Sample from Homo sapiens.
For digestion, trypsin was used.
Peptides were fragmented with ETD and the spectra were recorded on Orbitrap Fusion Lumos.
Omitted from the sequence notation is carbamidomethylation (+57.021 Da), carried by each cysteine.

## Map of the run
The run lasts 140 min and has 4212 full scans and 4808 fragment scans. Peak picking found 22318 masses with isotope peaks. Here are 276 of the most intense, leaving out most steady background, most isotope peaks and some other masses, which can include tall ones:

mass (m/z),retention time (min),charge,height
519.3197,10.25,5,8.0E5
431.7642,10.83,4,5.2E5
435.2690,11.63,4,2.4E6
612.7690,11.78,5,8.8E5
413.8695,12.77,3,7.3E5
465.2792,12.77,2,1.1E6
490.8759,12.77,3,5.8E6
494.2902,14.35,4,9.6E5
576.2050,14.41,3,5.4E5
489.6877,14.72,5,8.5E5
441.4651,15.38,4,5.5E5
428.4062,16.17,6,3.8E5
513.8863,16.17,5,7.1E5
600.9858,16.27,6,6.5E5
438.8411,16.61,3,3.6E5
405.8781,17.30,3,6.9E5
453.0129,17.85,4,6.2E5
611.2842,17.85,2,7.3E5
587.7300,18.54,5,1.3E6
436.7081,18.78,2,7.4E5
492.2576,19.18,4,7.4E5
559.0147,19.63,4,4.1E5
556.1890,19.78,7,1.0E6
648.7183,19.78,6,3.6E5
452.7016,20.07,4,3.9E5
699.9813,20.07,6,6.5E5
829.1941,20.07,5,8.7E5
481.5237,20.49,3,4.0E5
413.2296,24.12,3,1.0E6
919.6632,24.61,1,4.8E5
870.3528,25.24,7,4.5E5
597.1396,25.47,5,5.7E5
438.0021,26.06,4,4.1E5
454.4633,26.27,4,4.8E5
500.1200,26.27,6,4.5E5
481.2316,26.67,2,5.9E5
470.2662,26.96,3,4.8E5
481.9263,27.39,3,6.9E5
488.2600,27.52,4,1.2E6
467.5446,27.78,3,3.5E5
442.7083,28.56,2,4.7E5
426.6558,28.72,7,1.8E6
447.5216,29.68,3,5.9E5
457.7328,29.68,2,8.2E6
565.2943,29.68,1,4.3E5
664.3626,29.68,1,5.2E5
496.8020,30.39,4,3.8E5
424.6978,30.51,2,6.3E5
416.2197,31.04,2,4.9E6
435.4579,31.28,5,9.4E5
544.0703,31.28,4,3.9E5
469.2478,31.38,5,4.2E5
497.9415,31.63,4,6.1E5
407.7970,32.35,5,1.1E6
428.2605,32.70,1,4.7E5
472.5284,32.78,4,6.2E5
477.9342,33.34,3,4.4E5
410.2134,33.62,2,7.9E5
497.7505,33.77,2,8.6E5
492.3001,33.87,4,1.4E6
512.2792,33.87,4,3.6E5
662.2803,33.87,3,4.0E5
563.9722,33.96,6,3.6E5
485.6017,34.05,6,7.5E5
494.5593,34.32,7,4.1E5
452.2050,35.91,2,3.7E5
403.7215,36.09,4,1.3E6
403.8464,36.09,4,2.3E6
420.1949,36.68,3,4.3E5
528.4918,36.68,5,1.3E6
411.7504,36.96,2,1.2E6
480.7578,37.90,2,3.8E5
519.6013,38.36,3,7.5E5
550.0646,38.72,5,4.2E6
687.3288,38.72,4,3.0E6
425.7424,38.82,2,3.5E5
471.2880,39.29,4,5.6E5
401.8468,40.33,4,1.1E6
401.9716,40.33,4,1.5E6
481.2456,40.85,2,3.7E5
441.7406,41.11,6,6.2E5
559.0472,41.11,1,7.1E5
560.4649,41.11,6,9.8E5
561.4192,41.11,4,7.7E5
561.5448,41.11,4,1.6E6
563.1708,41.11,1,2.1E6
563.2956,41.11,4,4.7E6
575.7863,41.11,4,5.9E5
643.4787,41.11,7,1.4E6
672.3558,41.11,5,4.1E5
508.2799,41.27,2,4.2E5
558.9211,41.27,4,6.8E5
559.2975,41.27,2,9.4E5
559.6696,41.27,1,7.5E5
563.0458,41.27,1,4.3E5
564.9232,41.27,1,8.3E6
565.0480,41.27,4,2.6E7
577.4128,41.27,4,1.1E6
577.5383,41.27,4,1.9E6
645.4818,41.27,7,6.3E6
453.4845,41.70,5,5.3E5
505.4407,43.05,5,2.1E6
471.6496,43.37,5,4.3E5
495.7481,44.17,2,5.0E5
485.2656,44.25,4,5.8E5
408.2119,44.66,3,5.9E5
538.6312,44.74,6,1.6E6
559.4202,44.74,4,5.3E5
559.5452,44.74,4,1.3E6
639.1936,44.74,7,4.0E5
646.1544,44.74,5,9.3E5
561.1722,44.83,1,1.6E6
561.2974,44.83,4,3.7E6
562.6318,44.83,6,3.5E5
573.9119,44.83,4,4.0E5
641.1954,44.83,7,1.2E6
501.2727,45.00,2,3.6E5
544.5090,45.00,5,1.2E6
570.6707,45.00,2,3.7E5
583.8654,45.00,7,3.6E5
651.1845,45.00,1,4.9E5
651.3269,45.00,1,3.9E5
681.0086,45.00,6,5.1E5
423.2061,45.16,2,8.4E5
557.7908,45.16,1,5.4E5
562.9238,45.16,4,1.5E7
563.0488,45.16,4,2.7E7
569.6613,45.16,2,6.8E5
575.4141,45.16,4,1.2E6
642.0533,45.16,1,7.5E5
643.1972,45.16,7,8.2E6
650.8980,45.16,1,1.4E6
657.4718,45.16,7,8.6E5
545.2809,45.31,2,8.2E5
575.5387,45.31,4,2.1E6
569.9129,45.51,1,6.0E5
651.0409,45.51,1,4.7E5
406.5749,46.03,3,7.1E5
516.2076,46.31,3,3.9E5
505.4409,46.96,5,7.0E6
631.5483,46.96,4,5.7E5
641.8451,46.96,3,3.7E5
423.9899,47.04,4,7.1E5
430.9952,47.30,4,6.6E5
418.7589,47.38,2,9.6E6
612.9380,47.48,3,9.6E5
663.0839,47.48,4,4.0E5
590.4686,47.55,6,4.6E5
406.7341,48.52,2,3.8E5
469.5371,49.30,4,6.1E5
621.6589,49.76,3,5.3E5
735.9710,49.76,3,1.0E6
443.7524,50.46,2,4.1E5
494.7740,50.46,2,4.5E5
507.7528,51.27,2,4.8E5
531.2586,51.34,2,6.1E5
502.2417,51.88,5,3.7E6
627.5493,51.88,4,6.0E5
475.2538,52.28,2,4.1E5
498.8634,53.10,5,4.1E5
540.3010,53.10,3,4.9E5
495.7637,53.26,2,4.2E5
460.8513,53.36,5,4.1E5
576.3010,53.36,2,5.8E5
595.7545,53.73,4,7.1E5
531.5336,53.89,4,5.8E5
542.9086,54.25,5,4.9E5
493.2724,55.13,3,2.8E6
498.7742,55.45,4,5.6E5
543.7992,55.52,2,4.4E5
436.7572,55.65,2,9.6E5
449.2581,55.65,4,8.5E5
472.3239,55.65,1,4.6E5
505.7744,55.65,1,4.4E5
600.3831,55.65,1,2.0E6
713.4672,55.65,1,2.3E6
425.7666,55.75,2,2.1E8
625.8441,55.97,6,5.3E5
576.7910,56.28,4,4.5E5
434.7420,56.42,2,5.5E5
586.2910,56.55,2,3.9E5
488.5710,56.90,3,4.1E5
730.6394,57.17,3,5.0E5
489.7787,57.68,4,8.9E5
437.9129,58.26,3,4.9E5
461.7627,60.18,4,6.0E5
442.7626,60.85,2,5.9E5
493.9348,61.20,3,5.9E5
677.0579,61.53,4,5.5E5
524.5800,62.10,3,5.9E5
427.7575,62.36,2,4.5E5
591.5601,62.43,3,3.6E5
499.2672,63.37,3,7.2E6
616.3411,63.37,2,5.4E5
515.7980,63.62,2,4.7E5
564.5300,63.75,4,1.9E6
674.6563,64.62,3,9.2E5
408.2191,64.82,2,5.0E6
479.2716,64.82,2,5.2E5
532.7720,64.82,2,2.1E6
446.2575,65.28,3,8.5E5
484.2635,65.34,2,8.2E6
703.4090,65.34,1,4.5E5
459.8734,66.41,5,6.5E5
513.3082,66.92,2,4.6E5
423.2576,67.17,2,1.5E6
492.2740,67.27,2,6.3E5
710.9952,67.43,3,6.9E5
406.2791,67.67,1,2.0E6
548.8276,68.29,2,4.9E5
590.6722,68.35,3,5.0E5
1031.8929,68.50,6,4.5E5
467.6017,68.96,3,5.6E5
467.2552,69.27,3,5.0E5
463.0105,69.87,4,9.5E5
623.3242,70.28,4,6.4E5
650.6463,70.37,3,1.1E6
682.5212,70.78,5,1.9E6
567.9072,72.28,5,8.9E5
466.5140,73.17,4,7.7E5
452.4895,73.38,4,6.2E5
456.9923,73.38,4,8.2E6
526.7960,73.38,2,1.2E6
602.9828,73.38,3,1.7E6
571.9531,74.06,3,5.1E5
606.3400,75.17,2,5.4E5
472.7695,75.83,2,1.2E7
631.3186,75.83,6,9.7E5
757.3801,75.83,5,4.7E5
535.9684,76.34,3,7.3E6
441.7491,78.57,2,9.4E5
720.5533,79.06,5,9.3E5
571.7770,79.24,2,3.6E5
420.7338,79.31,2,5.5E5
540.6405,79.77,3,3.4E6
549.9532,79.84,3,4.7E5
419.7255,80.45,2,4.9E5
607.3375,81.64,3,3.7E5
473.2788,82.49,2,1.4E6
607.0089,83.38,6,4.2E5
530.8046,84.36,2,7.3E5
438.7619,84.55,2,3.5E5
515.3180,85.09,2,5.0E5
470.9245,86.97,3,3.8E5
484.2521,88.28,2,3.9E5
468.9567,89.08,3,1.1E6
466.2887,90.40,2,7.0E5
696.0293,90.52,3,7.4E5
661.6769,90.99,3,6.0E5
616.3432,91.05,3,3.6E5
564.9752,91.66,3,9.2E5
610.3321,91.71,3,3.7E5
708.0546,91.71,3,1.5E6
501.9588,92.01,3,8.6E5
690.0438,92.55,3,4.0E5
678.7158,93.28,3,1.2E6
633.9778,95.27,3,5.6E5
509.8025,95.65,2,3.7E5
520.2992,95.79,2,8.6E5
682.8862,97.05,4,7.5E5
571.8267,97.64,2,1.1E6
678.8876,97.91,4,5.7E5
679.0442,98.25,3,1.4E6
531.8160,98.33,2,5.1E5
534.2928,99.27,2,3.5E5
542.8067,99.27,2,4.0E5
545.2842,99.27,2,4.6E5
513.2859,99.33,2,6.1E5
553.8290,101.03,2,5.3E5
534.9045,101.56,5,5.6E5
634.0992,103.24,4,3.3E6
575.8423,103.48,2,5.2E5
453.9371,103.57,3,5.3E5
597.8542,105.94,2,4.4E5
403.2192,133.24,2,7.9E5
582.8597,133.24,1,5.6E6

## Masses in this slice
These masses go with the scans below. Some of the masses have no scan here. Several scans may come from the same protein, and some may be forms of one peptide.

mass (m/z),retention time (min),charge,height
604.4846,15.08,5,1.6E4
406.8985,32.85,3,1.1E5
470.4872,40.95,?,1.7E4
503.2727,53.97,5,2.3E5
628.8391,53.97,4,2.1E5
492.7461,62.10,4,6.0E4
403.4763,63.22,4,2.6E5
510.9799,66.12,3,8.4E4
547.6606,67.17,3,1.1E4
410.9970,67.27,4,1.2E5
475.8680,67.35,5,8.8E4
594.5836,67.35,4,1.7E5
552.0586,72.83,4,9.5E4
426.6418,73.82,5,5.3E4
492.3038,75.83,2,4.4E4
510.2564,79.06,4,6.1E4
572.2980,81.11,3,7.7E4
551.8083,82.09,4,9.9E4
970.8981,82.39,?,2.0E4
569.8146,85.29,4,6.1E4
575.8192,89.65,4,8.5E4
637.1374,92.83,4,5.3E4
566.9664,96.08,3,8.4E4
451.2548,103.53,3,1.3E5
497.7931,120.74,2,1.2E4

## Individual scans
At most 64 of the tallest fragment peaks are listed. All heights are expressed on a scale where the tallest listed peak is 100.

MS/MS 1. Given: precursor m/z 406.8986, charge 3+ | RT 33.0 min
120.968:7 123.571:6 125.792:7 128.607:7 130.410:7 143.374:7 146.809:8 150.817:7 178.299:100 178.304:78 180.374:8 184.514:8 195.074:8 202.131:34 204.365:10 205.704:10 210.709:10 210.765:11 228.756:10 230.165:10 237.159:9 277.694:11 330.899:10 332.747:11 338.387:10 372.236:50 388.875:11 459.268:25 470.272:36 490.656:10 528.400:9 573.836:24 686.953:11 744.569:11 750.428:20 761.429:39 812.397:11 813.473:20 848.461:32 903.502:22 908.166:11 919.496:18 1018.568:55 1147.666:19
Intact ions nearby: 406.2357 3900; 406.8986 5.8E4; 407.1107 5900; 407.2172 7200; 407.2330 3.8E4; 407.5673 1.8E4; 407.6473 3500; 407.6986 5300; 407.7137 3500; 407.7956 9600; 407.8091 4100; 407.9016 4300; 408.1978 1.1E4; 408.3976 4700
Best candidate: TLTHYKSAVKA (prob. 99%)
From: Asparagine synthetase [glutamine-hydrolyzing] (ASNS, P08243)
Assigned peaks: z2 (202.131); z4 (372.236); z5 (459.268); c4 (470.272); c10²⁺ (573.836); z7 (750.428); c6 (761.429); c7 (848.461); y8 (903.502); c8 (919.496); c9 (1018.568)

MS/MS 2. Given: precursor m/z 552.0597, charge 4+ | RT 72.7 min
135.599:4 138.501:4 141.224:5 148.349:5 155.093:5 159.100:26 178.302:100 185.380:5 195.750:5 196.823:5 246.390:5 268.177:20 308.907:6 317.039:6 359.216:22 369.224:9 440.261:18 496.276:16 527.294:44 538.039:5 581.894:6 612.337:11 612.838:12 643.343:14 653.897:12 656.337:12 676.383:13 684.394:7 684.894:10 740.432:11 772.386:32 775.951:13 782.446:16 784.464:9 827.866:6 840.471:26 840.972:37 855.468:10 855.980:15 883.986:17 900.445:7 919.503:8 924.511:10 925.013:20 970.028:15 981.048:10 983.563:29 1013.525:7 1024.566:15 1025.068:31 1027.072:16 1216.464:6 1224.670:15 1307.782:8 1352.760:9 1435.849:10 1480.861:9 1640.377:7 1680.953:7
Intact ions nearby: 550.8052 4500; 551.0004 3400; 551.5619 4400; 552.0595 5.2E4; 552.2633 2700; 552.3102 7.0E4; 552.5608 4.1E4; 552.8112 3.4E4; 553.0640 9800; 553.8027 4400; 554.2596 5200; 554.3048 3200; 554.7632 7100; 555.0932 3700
Best candidate: HLTASEAKKLPIQEFHLSR (prob. 99%)
From: Flap endonuclease 1 (FEN1, P39748)
Assigned peaks: c1 (155.093); z1 (159.100); c2 (268.177); z3 (359.216); c3 (369.224); c4 (440.261); z4 (496.276); c5 (527.294); z10²⁺ (612.337); z10²⁺ iso1 (612.838); z5 (643.343); c12²⁺ (653.897); c6 (656.337); z11²⁺ (676.383); z12²⁺ (740.432); z6 (772.386); z13²⁺ (775.951); c14²⁺ (782.446); z14²⁺ (840.471); z14²⁺ iso1 (840.972); c8 (855.468); c15²⁺ (855.980); z15²⁺ (883.986); z7 (900.445); z16²⁺ (919.503); c16²⁺ (924.511); c16²⁺ iso1 (925.013); z17²⁺ (970.028); c17²⁺ (981.048); c9 (983.563); z8 (1013.525); c18²⁺ (1024.566); c18²⁺ iso1 (1025.068); z10+H (1224.670); z11+H (1352.760); z12+H (1480.861); z14+H (1680.953)

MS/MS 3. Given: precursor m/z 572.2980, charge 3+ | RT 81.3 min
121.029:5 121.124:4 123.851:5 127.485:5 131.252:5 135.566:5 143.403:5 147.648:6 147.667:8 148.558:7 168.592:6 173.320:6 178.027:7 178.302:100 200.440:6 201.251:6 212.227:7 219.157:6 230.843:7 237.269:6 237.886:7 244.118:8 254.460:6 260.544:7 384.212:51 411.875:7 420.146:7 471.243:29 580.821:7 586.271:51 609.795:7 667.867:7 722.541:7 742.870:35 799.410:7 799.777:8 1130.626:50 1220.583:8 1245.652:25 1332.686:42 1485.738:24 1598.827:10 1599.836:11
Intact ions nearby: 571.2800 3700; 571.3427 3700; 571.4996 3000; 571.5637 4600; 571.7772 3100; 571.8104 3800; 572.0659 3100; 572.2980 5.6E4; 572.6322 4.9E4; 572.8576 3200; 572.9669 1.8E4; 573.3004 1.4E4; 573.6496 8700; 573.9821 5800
Best candidate: TIFIISM[+15.9949]YKDSQPR (prob. 90%)
From: Interleukin-18 (IL18, Q14116)
Assigned peaks: z3 (384.212); z4 (471.243); z5 (586.271); z12²⁺ (742.870); z13²⁺ (799.410); c9 (1130.626); c10 (1245.652); c11 (1332.686); z12+H (1485.738); z13+H (1598.827); z13+H iso1 (1599.836)

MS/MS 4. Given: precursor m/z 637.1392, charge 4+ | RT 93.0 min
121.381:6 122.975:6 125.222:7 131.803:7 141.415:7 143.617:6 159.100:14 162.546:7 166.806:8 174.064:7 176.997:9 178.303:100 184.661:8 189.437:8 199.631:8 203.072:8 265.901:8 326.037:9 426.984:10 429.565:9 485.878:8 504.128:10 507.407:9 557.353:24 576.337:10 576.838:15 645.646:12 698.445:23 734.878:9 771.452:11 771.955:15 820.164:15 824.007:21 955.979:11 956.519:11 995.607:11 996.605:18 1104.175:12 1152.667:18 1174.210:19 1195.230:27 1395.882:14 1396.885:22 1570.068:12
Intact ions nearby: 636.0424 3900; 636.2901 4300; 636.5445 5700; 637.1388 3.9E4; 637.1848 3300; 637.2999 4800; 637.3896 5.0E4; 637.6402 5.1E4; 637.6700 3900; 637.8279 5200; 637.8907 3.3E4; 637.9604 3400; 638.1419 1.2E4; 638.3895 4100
Best candidate: AIGVKPPRGILLYGPPGTGKTLIAR (prob. 60%)
From: Transitional endoplasmic reticulum ATPase (VCP, P55072), if the peptide is right
Assigned peaks: z1 (159.100); z5 (557.353); z12²⁺ (576.337); c13²⁺ (698.445); z24³⁺ (820.164); c16²⁺ (824.007); c20²⁺ (995.607); z12+H (1152.667); c13 (1395.882); c13 iso1 (1396.885)

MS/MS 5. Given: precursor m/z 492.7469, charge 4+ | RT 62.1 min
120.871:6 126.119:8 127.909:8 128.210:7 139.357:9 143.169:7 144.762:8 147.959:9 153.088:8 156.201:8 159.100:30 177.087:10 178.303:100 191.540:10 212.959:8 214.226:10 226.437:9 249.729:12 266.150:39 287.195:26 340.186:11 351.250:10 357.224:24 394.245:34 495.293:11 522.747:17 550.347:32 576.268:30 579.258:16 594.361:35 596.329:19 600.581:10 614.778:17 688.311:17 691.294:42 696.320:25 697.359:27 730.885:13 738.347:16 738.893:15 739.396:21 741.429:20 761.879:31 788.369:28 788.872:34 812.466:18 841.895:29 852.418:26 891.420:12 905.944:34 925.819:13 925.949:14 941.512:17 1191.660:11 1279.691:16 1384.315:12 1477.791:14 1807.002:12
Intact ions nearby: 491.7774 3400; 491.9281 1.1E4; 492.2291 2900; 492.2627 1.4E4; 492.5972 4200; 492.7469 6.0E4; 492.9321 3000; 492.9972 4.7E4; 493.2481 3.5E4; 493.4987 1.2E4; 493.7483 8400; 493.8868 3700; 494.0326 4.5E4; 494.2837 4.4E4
Best candidate: TFKTVFAEHISDECKR (prob. 99%)
From: Large ribosomal subunit protein uL3 (RPL3, P39023)
Assigned peaks: z1 (159.100); c2 (266.150); z2 (287.195); c3 (394.245); c4 (495.293); z4 (576.268); z9²⁺ (579.258); c5 (594.361); c10²⁺ (596.329); z10²⁺ (614.778); z11²⁺ (688.311); z5 (691.294); c12²⁺ (697.359); c6 (741.429); c13²⁺ (761.879); z13²⁺ (788.369); z13²⁺ iso1 (788.872); c7 (812.466); c14²⁺ (841.895); z14²⁺ (852.418); c15²⁺ (905.944); z15²⁺ (925.949); c8 (941.512); c10 (1191.660)

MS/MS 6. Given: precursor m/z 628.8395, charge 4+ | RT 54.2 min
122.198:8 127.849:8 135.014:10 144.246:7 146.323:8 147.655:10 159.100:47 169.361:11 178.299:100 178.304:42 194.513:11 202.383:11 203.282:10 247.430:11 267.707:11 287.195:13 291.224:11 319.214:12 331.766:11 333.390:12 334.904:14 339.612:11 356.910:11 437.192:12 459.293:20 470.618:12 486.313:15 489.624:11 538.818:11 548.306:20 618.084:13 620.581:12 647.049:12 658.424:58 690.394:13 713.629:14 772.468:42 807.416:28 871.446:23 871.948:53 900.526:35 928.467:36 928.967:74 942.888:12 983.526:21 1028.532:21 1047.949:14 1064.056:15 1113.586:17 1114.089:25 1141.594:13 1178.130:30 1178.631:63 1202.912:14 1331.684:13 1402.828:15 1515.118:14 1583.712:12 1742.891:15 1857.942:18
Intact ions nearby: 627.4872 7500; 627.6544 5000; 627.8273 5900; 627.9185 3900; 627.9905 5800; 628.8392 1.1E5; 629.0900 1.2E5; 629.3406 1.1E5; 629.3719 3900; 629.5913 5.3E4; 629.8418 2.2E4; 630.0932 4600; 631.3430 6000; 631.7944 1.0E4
Best candidate: TIGVAAKNQQITHANNTVSNFKR (prob. 90%)
From: Heat shock protein 105 kDa (HSPH1, Q92598)
Assigned peaks: z1 (159.100); z2 (287.195); c5 (459.293); z4 (548.306); c7 (658.424); c13²⁺ (690.394); c8 (772.468); z14²⁺ (807.416); z15²⁺ (871.446); c9 (900.526); z16²⁺ (928.467); z16²⁺ iso1 (928.967); c19²⁺ (983.526); c21²⁺ (1114.089); z21²⁺ (1141.594); c22²⁺ (1178.130); c22²⁺ iso1 (1178.631); z15+H (1742.891)

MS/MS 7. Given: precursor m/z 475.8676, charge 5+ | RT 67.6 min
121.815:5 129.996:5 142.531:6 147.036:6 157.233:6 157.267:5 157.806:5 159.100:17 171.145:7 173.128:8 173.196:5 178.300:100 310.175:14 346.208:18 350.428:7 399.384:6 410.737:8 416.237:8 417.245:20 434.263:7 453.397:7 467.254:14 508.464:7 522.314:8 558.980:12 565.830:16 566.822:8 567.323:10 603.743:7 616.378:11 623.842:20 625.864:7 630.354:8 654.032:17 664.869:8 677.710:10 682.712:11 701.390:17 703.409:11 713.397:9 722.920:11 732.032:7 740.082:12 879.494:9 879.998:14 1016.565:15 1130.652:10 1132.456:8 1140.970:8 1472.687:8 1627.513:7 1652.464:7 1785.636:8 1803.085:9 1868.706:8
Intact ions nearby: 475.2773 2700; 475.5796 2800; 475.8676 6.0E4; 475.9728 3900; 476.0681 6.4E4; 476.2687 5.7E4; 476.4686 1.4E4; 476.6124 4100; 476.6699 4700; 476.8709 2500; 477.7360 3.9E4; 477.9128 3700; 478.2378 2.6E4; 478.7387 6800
Best candidate: SIGAAAKSQVISNAKNTVQGFKR (prob. 99%)
From: Heat shock 70 kDa protein 4 (HSPA4, P34932)
Assigned peaks: z1 (159.100); z5²⁺ (310.175); c4 (346.208); c9²⁺ (416.237); c5 (417.245); z3 (434.263); z8²⁺ (467.254); c11²⁺ (522.314); c12²⁺ (565.830); z10²⁺ (566.822); z10²⁺ iso1 (567.323); c7 (616.378); z11²⁺ (623.842); z17³⁺ (630.354); z18³⁺ (654.032); z19³⁺ (677.710); z20³⁺ (701.390); c8 (703.409); c22³⁺ (740.082); c18²⁺ (879.494); c18²⁺ iso1 (879.998); c12 (1130.652)

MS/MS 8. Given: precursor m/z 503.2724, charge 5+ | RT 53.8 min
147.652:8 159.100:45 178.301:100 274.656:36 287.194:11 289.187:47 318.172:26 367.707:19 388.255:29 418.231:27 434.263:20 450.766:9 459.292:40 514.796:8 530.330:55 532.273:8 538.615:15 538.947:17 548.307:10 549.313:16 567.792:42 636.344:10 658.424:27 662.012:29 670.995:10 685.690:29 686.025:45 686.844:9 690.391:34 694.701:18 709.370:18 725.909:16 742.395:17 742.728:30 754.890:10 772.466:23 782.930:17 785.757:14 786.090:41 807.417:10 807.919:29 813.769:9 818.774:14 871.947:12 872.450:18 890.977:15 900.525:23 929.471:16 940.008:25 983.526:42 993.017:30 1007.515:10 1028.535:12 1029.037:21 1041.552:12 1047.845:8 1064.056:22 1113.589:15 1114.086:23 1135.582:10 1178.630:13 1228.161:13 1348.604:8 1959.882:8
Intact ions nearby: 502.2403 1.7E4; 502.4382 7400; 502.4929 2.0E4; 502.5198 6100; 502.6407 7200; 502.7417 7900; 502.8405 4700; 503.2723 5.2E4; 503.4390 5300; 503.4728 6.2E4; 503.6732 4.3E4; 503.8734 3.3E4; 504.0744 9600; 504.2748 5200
The same neutral mass as scan 6, in a different charge state and at about the same time. Shared peaks include that scan's c9, c13²⁺, c19²⁺, c21²⁺, z1, z2, z4 and z14²⁺.
Best candidate: TIGVAAKNQQITHANNTVSNFKR (prob. 99%)
From: Heat shock protein 105 kDa (HSPH1, Q92598)
Assigned peaks: z1 (159.100); z4²⁺ (274.656); z2 (287.194); c3 (289.187); z5²⁺ (318.172); z6²⁺ (367.707); c4 (388.255); z7²⁺ (418.231); z3 (434.263); c9²⁺ (450.766); c5 (459.292); c10²⁺ (514.796); c6 (530.330); z9²⁺ (532.273); z14³⁺ (538.615); z14³⁺ iso1 (538.947); z4 (548.307); z4+H (549.313); z10²⁺ (567.792); z5+H (636.344); c7 (658.424); z17³⁺ (662.012); z18³⁺ (685.690); z18³⁺ iso1 (686.025); z12²⁺ (686.844); c13²⁺ (690.391); z19³⁺ (709.370); c14²⁺ (725.909); z20³⁺ (742.395); z20³⁺ iso1 (742.728); c8 (772.466); c15²⁺ (782.930); c22³⁺ (785.757); z14²⁺ (807.417); c9 (900.525); c18²⁺ (940.008); c19²⁺ (983.526); c21²⁺ (1114.086); z10+H (1135.582)

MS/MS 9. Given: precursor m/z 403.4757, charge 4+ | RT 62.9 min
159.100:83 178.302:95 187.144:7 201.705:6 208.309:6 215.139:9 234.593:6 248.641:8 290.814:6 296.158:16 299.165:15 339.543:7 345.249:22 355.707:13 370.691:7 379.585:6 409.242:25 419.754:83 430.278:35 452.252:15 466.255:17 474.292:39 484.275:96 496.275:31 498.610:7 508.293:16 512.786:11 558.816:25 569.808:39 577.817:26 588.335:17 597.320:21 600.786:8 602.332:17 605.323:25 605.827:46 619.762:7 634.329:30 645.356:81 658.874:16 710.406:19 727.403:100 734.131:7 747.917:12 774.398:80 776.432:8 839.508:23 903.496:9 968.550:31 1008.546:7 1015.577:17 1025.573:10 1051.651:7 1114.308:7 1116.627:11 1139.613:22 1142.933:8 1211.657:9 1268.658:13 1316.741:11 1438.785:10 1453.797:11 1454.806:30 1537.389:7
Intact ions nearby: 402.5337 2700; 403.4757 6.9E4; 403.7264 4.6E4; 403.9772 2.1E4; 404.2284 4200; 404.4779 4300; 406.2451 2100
Best candidate: TLIENGEKITSLHR (prob. 99%)
From: Nuclear pore glycoprotein p62 (NUP62, P37198)
Assigned peaks: z1 (159.100); z4²⁺ (248.641); z2 (296.158); z5²⁺ (299.165); c3 (345.249); z6²⁺ (355.707); z3 (409.242); z7²⁺ (419.754); c4 (474.292); z8²⁺ (484.275); z4 (496.275); z13³⁺ (498.610); c9²⁺ (508.293); z9²⁺ (512.786); c10²⁺ (558.816); z10²⁺ (569.808); c5 (588.335); z5 (597.320); c11²⁺ (602.332); z11²⁺ (634.329); c6 (645.356); c12²⁺ (658.874); z6 (710.406); c13²⁺ (727.403); c7 (774.398); z7+H (839.508); z8+H (968.550); c9 (1015.577); z9+H (1025.573); c10 (1116.627); z10+H (1139.613); z11+H (1268.658); c12 (1316.741); c13 (1453.797)

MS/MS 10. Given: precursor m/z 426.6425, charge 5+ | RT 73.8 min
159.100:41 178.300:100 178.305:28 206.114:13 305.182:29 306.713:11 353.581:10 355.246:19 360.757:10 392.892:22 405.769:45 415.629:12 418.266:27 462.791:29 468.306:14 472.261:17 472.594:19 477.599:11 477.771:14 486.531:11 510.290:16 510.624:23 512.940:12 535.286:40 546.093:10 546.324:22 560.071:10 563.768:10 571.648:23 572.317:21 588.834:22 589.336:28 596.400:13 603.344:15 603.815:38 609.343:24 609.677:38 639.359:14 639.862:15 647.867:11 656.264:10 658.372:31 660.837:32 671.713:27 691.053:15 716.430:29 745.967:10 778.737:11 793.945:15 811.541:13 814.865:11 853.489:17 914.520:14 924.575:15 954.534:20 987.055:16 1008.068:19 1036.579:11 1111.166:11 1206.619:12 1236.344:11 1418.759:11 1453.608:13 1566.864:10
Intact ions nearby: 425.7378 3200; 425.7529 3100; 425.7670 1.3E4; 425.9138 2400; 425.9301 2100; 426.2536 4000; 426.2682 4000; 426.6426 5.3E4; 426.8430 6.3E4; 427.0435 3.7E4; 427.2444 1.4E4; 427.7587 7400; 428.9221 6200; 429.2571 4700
Best candidate: TSVIQGIHTDHNTLKLVPR (prob. 99%)
From: Complex III assembly factor LYRM7 (LYRM7, Q5U5X0)
Assigned peaks: z1 (159.100); c2 (206.114); c3 (305.182); z6²⁺ (355.246); z10³⁺ (392.892); z7²⁺ (405.769); c4 (418.266); z8²⁺ (462.791); z4 (468.306); z12³⁺ (472.261); z12³⁺ iso1 (472.594); c9²⁺ (477.771); c10²⁺ (535.286); c5 (546.324); z15³⁺ (571.648); z10²⁺ (588.834); z10²⁺ iso1 (589.336); z5 (596.400); c6 (603.344); c11²⁺ (603.815); z16³⁺ (609.343); z16³⁺ iso1 (609.677); z11²⁺ (639.359); z11²⁺ iso1 (639.862); c12²⁺ (660.837); c7 (716.430); z7+H (811.541); c8 (853.489); z8 (924.575); c9 (954.534); c11 (1206.619)

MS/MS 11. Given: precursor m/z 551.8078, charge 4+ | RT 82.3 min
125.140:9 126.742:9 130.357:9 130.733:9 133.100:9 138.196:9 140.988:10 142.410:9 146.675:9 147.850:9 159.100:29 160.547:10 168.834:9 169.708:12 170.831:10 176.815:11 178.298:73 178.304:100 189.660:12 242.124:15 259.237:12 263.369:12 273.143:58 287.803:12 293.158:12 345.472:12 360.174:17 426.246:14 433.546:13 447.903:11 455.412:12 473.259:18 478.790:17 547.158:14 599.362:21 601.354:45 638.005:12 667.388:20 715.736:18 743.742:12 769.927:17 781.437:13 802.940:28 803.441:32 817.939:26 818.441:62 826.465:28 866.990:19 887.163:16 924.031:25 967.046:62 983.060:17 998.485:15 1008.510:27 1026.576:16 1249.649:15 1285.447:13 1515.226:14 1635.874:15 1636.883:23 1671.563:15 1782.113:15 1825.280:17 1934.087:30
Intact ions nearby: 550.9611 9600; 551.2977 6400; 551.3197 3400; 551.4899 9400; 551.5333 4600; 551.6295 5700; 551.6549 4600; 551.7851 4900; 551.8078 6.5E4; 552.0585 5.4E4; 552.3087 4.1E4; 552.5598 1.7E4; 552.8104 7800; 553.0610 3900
Best candidate: HSIAQLDPEALGNIKKLSNR (prob. 99%)
From: Borealin (CDCA8, Q53HL2)
Assigned peaks: z1 (159.100); c2 (242.124); z2 (273.143); z3 (360.174); c4 (426.246); z4 (473.259); z8²⁺ (478.790); z11²⁺ (599.362); z5 (601.354); c6 (667.388); z14²⁺ (769.927); c15²⁺ (802.940); c15²⁺ iso1 (803.441); z15²⁺ (826.465); c16²⁺ (866.990); c18²⁺ (967.046); c9 (1008.510); c12 (1249.649)

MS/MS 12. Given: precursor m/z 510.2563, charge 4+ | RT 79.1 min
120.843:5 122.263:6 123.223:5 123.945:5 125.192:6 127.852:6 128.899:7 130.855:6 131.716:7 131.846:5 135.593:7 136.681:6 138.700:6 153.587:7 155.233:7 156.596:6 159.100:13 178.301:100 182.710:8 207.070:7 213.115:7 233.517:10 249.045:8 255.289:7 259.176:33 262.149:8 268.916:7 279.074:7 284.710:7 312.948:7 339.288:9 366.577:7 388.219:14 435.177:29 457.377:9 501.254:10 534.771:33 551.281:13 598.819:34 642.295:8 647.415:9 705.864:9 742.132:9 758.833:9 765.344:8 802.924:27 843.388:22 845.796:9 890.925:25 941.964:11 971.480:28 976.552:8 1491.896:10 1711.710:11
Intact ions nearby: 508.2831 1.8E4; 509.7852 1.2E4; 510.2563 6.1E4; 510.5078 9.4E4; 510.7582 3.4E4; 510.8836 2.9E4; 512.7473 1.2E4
Best candidate: QIEYEYKLAQALHEM[+15.9949]R (prob. 90%)
From: Lamin-B1 (LMNB1, P20700)
Assigned peaks: z1 (159.100); c2 (259.176); c3 (388.219); z3 (435.177); z9²⁺ (534.771); c4 (551.281); z10²⁺ (598.819); c13²⁺ (802.924); c6 (843.388); z14²⁺ (890.925); c7 (971.480)

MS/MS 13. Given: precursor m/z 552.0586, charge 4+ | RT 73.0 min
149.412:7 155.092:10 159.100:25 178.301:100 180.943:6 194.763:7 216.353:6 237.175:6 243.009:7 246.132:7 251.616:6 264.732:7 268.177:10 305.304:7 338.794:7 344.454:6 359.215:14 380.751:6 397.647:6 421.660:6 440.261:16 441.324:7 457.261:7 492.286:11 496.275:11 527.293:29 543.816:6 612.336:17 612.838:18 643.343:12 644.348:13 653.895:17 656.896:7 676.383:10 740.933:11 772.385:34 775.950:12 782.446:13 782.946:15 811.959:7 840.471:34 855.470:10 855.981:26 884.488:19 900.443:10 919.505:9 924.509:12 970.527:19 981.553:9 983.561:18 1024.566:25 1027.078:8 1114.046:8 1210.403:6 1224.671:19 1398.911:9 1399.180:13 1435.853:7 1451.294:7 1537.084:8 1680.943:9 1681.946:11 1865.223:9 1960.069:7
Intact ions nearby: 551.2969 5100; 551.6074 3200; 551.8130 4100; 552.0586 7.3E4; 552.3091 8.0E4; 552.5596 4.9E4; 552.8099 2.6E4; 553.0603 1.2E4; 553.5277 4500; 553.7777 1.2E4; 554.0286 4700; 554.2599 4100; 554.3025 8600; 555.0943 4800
Same precursor as scan 2 and at about the same time. The peaks in common include that scan's z5, z6, z7, z10²⁺, z11²⁺, z13²⁺, z14²⁺ and z16²⁺.
Best candidate: HLTASEAKKLPIQEFHLSR (prob. 99%)
From: Flap endonuclease 1 (FEN1, P39748)
Assigned peaks: c1 (155.092); z1 (159.100); z2 (246.132); c2 (268.177); z3 (359.215); c4 (440.261); c9²⁺ (492.286); z4 (496.275); c5 (527.293); z10²⁺ (612.336); z10²⁺ iso1 (612.838); z5 (643.343); z5+H (644.348); c12²⁺ (653.895); z11²⁺ (676.383); z6 (772.385); z13²⁺ (775.950); c14²⁺ (782.446); c14²⁺ iso1 (782.946); z14²⁺ (840.471); c8 (855.470); c15²⁺ (855.981); z7 (900.443); z16²⁺ (919.505); c16²⁺ (924.509); c9 (983.561); c18²⁺ (1024.566); z10+H (1224.671); z14+H (1680.943); z14+H iso1 (1681.946)

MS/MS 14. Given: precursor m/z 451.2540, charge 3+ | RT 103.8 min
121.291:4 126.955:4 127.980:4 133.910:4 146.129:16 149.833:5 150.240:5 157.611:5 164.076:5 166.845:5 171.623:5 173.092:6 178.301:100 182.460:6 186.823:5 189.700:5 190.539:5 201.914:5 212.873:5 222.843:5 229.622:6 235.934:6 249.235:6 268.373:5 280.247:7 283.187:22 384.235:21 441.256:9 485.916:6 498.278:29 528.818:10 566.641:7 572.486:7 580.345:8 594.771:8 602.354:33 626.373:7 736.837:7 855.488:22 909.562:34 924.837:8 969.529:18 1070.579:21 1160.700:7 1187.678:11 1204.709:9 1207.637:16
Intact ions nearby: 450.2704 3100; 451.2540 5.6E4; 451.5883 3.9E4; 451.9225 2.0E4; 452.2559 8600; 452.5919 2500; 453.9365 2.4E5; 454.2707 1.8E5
Best candidate: KHTGGKILGFFF (prob. 99%)
From: Small ribosomal subunit protein uS8 (RPS15A, P62244)
Assigned peaks: c1 (146.129); c2 (283.187); c3 (384.235); c4 (441.256); c5 (498.278); c10²⁺ (528.818); c11²⁺ (602.354); c6 (626.373); z7 (855.488); c9 (909.562); z9 (969.529); z10 (1070.579); z11 (1207.637)

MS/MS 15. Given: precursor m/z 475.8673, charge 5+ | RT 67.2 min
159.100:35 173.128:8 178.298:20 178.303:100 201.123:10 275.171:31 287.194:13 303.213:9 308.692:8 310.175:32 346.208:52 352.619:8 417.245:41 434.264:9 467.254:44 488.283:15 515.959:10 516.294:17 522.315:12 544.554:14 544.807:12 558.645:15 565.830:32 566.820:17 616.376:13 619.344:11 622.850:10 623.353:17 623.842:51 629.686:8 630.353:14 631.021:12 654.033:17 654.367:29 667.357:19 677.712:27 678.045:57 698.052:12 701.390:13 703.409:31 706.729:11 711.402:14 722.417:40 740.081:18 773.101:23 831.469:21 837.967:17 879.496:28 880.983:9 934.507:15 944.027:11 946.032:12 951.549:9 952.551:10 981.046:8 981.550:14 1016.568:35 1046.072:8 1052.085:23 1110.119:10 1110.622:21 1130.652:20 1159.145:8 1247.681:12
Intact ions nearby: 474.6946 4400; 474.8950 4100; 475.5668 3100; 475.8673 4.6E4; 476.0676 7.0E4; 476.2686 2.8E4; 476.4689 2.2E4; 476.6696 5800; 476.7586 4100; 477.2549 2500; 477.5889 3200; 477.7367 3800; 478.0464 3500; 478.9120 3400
Same precursor as scan 7 and at about the same time. The peaks in common include that scan's z5²⁺, z8²⁺, z10²⁺, z11²⁺, z17³⁺, z18³⁺, z19³⁺ and z20³⁺.
Best candidate: SIGAAAKSQVISNAKNTVQGFKR (prob. 99%)
From: Heat shock 70 kDa protein 4 (HSPA4, P34932)
Assigned peaks: z1 (159.100); c3 (275.171); z2 (287.194); y2 (303.213); c7²⁺ (308.692); z5²⁺ (310.175); c4 (346.208); c5 (417.245); z3 (434.264); z8²⁺ (467.254); c6 (488.283); z14³⁺ (515.959); z14³⁺ iso1 (516.294); c11²⁺ (522.315); z15³⁺ (558.645); c12²⁺ (565.830); z10²⁺ (566.820); c7 (616.376); z5 (619.344); c13²⁺ (622.850); z11²⁺ (623.842); z17³⁺ (630.353); z18³⁺ (654.033); z18³⁺ iso1 (654.367); z12²⁺ (667.357); z19³⁺ (677.712); z19³⁺ iso1 (678.045); z20³⁺ (701.390); c8 (703.409); c15²⁺ (722.417); c22³⁺ (740.081); c9 (831.469); c18²⁺ (879.496); z16²⁺ (880.983); z8+H (934.507); c12 (1130.652); z11+H (1247.681)

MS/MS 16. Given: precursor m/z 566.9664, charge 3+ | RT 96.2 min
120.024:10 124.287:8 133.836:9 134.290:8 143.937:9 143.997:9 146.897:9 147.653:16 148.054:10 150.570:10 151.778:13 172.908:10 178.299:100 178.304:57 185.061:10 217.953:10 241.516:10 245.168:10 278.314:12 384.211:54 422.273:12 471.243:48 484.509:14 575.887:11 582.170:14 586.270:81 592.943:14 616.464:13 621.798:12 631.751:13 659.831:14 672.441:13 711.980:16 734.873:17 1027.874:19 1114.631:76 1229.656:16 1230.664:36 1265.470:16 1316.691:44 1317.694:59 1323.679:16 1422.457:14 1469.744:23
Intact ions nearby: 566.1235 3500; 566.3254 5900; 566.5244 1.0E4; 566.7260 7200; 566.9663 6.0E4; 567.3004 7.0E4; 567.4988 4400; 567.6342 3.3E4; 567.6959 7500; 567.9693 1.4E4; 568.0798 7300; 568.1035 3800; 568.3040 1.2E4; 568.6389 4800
Against scan 3, the neutral mass is about 15.99 Da lighter. Recurring here: that scan's z3, z4 and z5. Shifted by that mass, divided by the ion's charge: scan 3's c9 to 1114.631, c10 to 1229.656, c11 to 1316.691, z12²⁺ to 734.873.
Best candidate: TIFIISMYKDSQPR (prob. 90%)
From: Interleukin-18 (IL18, Q14116)
Assigned peaks: z3 (384.211); z4 (471.243); z5 (586.270); z12²⁺ (734.873); c9 (1114.631); c10 (1229.656); c11 (1316.691); c11 iso1 (1317.694); z12+H (1469.744)

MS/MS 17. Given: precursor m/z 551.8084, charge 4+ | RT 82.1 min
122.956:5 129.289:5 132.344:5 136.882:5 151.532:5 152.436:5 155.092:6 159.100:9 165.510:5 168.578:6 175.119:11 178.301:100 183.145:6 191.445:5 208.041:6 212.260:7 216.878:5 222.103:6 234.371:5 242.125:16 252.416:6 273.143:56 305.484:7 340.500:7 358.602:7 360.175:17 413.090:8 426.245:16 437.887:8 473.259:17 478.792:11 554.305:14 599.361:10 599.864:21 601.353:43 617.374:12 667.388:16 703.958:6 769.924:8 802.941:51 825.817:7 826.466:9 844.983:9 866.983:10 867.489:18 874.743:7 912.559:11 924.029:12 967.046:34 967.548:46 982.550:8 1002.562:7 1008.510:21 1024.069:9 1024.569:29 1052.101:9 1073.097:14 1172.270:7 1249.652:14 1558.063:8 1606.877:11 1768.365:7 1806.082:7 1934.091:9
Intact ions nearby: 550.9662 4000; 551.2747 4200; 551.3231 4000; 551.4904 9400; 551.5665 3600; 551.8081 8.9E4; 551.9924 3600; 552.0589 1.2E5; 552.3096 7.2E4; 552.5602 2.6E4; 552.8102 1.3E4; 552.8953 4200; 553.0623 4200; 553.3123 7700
The same precursor as scan 11 and at about the same time. The peaks in common include scan 11's z2, z3, z4, z5, z8²⁺, z11²⁺, z14²⁺ and z15²⁺.
Best candidate: HSIAQLDPEALGNIKKLSNR (prob. 99%)
From: Borealin (CDCA8, Q53HL2)
Assigned peaks: c1 (155.092); z1 (159.100); y1 (175.119); c2 (242.125); z2 (273.143); z3 (360.175); c4 (426.245); z4 (473.259); z8²⁺ (478.792); c5 (554.305); z11²⁺ (599.361); z5 (601.353); y5 (617.374); c6 (667.388); z14²⁺ (769.924); c15²⁺ (802.941); z15²⁺ (826.466); c16²⁺ (866.983); c16²⁺ iso1 (867.489); c18²⁺ (967.046); c18²⁺ iso1 (967.548); z18²⁺ (982.550); c9 (1008.510); c19²⁺ (1024.069); c12 (1249.652)

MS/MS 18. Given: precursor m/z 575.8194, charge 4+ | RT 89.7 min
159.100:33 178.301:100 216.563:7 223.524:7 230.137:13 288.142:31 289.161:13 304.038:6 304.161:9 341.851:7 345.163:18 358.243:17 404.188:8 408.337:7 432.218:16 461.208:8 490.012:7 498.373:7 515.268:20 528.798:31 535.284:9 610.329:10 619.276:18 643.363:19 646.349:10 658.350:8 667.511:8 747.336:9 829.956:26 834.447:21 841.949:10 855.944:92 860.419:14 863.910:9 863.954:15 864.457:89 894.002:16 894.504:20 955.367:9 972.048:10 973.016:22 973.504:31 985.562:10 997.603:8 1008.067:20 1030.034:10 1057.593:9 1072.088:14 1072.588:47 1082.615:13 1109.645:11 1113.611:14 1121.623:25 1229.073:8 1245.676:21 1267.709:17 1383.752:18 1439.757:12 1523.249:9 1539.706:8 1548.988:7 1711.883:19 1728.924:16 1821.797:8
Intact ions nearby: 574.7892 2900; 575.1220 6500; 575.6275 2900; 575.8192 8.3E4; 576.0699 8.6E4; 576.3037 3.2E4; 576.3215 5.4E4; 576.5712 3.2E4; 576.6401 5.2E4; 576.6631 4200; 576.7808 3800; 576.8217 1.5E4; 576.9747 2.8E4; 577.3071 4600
Best candidate: IINEPTAAAIAYGLDKKVGAER (prob. 90%)
From: Heat shock cognate 71 kDa protein (HSPA8, P11142)
Assigned peaks: z1 (159.100); z2 (288.142); y2 (304.161); c3 (358.243); y4 (432.218); z5 (515.268); z10²⁺ (528.798); z11²⁺ (610.329); z6 (643.363); c16²⁺ (829.956); c17²⁺ (894.002); c17²⁺ iso1 (894.504); c19²⁺ (972.048); z10+H (1057.593); c21²⁺ (1072.088); c11 (1082.615); c12 (1245.676)

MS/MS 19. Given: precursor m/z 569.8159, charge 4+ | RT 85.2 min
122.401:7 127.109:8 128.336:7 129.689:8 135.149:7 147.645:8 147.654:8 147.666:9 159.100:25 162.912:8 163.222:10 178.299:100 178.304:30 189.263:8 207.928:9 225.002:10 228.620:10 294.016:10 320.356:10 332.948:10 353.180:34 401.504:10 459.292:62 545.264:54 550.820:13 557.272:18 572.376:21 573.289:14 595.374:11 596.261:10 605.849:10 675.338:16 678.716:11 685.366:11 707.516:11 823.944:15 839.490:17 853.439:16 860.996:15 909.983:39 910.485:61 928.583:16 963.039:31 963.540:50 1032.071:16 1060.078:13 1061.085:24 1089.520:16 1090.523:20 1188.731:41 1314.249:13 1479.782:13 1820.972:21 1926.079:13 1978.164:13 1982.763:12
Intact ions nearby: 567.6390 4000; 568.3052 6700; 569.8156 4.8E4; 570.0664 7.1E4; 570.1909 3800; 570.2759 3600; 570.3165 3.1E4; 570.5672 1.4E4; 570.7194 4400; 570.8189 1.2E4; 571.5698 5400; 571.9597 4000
Best candidate: ALEKIDLKFIDTTSKFGHGR (prob. 90%)
From: Large ribosomal subunit protein uL3 (RPL3, P39023)
Assigned peaks: z1 (159.100); z3 (353.180); c4 (459.292); z10²⁺ (545.264); z5 (557.272); c5 (572.376); y5 (573.289); z12²⁺ (675.338); z6 (685.366); z15²⁺ (853.439); c15²⁺ (860.996); z16²⁺ (909.983); z16²⁺ iso1 (910.485); c8 (928.583); c17²⁺ (963.039); c17²⁺ iso1 (963.540); c19²⁺ (1060.078); z10 (1089.520); z10+H (1090.523); c10 (1188.731)

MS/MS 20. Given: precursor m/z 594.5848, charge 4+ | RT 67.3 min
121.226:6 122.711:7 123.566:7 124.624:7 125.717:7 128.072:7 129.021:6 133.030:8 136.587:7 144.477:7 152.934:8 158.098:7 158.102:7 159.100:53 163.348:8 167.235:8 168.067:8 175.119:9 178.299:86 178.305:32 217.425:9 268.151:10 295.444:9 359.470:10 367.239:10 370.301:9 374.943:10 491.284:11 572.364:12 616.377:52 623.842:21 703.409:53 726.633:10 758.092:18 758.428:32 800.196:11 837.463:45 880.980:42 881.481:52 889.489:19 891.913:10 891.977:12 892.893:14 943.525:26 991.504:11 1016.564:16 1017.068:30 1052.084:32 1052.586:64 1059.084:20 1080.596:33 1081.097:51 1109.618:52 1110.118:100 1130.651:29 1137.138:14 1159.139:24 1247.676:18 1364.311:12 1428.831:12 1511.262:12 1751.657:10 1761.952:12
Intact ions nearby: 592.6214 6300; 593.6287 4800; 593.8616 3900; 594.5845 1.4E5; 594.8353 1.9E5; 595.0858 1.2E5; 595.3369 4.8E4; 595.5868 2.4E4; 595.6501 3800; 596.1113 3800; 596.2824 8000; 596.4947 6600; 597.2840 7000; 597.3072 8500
The same neutral mass as scan 7, in a different charge state and at about the same time. Shared peaks include scan 7's c7, c8, c12, z1 and z11²⁺.
Best candidate: SIGAAAKSQVISNAKNTVQGFKR (prob. 90%)
From: Heat shock 70 kDa protein 4 (HSPA4, P34932)
Assigned peaks: z1 (159.100); y1 (175.119); z4 (491.284); c7 (616.377); z11²⁺ (623.842); c8 (703.409); z22³⁺ (758.092); z22³⁺ iso1 (758.428); z15²⁺ (837.463); z16²⁺ (880.980); z16²⁺ iso1 (881.481); c19²⁺ (943.525); c22²⁺ (1109.618); c22²⁺ iso1 (1110.118); c12 (1130.651); z16+H (1761.952)

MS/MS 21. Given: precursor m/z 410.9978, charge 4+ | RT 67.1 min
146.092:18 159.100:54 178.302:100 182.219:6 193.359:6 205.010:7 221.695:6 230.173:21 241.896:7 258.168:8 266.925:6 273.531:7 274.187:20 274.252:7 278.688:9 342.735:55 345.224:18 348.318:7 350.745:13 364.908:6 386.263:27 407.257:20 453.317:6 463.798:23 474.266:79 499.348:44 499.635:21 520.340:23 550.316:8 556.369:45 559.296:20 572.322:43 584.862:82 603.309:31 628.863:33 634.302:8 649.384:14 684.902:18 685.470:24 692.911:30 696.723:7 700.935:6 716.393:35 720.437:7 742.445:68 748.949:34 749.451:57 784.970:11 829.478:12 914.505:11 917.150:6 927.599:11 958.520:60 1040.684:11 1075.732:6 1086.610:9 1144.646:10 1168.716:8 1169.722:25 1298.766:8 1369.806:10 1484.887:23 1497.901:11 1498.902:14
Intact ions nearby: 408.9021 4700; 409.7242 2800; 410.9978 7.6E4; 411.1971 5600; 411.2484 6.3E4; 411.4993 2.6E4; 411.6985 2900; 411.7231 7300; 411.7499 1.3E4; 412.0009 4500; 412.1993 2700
Best candidate: GAKAEEILEKGLKVR (prob. 99%)
From: Large ribosomal subunit protein uL5 (RPL11, P62913)
Assigned peaks: c2 (146.092); z1 (159.100); z2 (258.168); c3 (274.187); z5²⁺ (278.688); z6²⁺ (342.735); c4 (345.224); z3 (386.263); z7²⁺ (407.257); z8²⁺ (463.798); c5 (474.266); z4 (499.348); z13³⁺ (499.635); z9²⁺ (520.340); z5 (556.369); c11²⁺ (572.322); z10²⁺ (584.862); c6 (603.309); c12²⁺ (628.863); z11²⁺ (649.384); z12²⁺ (684.902); z6+H (685.470); c13²⁺ (692.911); c7 (716.393); c14²⁺ (742.445); z13²⁺ (748.949); z13²⁺ iso1 (749.451); c8 (829.478); z8+H (927.599); c9 (958.520); z9+H (1040.684); c10 (1086.610); z10 (1168.716); z10+H (1169.722); z11+H (1298.766); z12+H (1369.806); z13+H (1497.901); z13+H iso1 (1498.902)

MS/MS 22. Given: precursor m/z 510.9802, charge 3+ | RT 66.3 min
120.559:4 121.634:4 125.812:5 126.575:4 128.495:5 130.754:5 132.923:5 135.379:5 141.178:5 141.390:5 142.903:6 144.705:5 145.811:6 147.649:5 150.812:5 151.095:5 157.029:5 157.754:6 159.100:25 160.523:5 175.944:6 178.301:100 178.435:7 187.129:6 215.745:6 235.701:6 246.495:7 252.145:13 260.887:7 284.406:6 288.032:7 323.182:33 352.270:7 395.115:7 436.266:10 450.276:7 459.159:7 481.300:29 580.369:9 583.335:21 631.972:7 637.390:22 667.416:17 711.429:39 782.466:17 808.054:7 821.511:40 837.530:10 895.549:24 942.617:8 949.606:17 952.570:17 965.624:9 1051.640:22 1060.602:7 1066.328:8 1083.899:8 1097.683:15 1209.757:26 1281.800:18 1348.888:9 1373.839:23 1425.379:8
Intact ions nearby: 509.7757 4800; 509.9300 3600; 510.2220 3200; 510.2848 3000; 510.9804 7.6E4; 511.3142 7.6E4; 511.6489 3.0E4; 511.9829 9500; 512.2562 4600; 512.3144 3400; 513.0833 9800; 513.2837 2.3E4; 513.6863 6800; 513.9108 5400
Best candidate: HPALFKAIGVKPPR (prob. 99%)
From: Transitional endoplasmic reticulum ATPase (VCP, P55072)
Assigned peaks: c2²⁺ (126.575); z1 (159.100); c2 (252.145); c3 (323.182); c4 (436.266); z4 (481.300); z5 (580.369); c5 (583.335); z6 (637.390); c6 (711.429); c7 (782.466); z8 (821.511); y8 (837.530); c8 (895.549); z9 (949.606); c9 (952.570); y9 (965.624); c10 (1051.640); z10+H (1097.683); z11 (1209.757); z12+H (1281.800); c13 (1373.839)

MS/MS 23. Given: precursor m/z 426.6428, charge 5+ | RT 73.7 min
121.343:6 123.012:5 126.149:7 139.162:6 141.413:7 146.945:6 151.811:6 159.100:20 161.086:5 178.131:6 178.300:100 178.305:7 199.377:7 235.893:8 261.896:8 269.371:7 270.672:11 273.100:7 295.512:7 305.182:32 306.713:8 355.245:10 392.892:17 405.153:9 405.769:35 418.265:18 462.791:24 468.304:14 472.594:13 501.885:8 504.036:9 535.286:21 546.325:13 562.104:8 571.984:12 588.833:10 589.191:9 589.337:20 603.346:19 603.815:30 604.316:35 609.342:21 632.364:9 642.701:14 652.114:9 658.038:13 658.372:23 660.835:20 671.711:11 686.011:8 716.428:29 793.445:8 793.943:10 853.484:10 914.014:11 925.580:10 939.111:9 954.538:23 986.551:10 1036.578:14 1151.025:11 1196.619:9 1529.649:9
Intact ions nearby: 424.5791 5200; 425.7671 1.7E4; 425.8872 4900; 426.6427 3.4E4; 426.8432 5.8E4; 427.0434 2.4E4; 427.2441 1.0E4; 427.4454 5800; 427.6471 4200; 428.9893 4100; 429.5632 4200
Same precursor as scan 10 and at about the same time. Recurring here: scan 10's z1, z4, z6²⁺, z7²⁺, z8²⁺, z10²⁺, z10³⁺ and z16³⁺.
Best candidate: TSVIQGIHTDHNTLKLVPR (prob. 99%)
From: Complex III assembly factor LYRM7 (LYRM7, Q5U5X0)
Assigned peaks: z1 (159.100); c3 (305.182); z6²⁺ (355.245); z10³⁺ (392.892); z7²⁺ (405.769); c4 (418.265); z8²⁺ (462.791); z4 (468.304); c10²⁺ (535.286); c5 (546.325); z10²⁺ (588.833); c6 (603.346); c11²⁺ (603.815); c11²⁺ iso1 (604.316); z16³⁺ (609.342); c18³⁺ (658.038); c18³⁺ iso1 (658.372); c12²⁺ (660.835); c7 (716.428); c8 (853.484); z8+H (925.580); c9 (954.538); c18²⁺ (986.551)

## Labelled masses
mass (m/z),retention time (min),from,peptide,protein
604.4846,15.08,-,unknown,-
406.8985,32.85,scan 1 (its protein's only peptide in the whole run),TLTHYKSAVKA,ASNS (rests on one peptide)
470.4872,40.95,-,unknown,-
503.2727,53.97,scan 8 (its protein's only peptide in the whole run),TIGVAAKNQQITHANNTVSNFKR,HSPH1 (rests on one peptide)
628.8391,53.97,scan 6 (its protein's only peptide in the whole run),TIGVAAKNQQITHANNTVSNFKR,HSPH1 (rests on one peptide)
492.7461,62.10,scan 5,TFKTVFAEHISDECKR,RPL3
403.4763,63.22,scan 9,TLIENGEKITSLHR,NUP62
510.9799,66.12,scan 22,HPALFKAIGVKPPR,VCP
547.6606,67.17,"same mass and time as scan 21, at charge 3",GAKAEEILEKGLKVR,RPL11
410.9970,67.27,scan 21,GAKAEEILEKGLKVR,RPL11
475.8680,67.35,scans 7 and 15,SIGAAAKSQVISNAKNTVQGFKR,HSPA4
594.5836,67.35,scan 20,SIGAAAKSQVISNAKNTVQGFKR,HSPA4
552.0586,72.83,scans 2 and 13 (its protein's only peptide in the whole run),HLTASEAKKLPIQEFHLSR,FEN1 (rests on one peptide)
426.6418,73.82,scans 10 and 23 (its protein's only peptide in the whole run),TSVIQGIHTDHNTLKLVPR,LYRM7 (rests on one peptide)
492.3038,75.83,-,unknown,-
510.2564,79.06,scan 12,QIEYEYKLAQALHEM[+15.9949]R,LMNB1
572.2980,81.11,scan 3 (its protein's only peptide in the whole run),TIFIISM[+15.9949]YKDSQPR,IL18 (rests on one peptide)
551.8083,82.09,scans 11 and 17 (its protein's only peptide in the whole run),HSIAQLDPEALGNIKKLSNR,CDCA8 (rests on one peptide)
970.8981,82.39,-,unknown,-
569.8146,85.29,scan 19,ALEKIDLKFIDTTSKFGHGR,RPL3
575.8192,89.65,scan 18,IINEPTAAAIAYGLDKKVGAER,HSPA8
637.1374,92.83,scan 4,AIGVKPPRGILLYGPPGTGKTLIAR (uncertain),"VCP, if the peptide is right"
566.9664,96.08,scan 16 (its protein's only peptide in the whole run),TIFIISMYKDSQPR,IL18 (rests on one peptide)
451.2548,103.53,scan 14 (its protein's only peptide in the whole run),KHTGGKILGFFF,RPS15A (rests on one peptide)
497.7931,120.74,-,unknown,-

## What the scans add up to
- Scans 5 and 19: 2 peptides of Large ribosomal subunit protein uL3 (RPL3, P39023). These scans cover residues 101-116 and 359-378 of its 403 residues.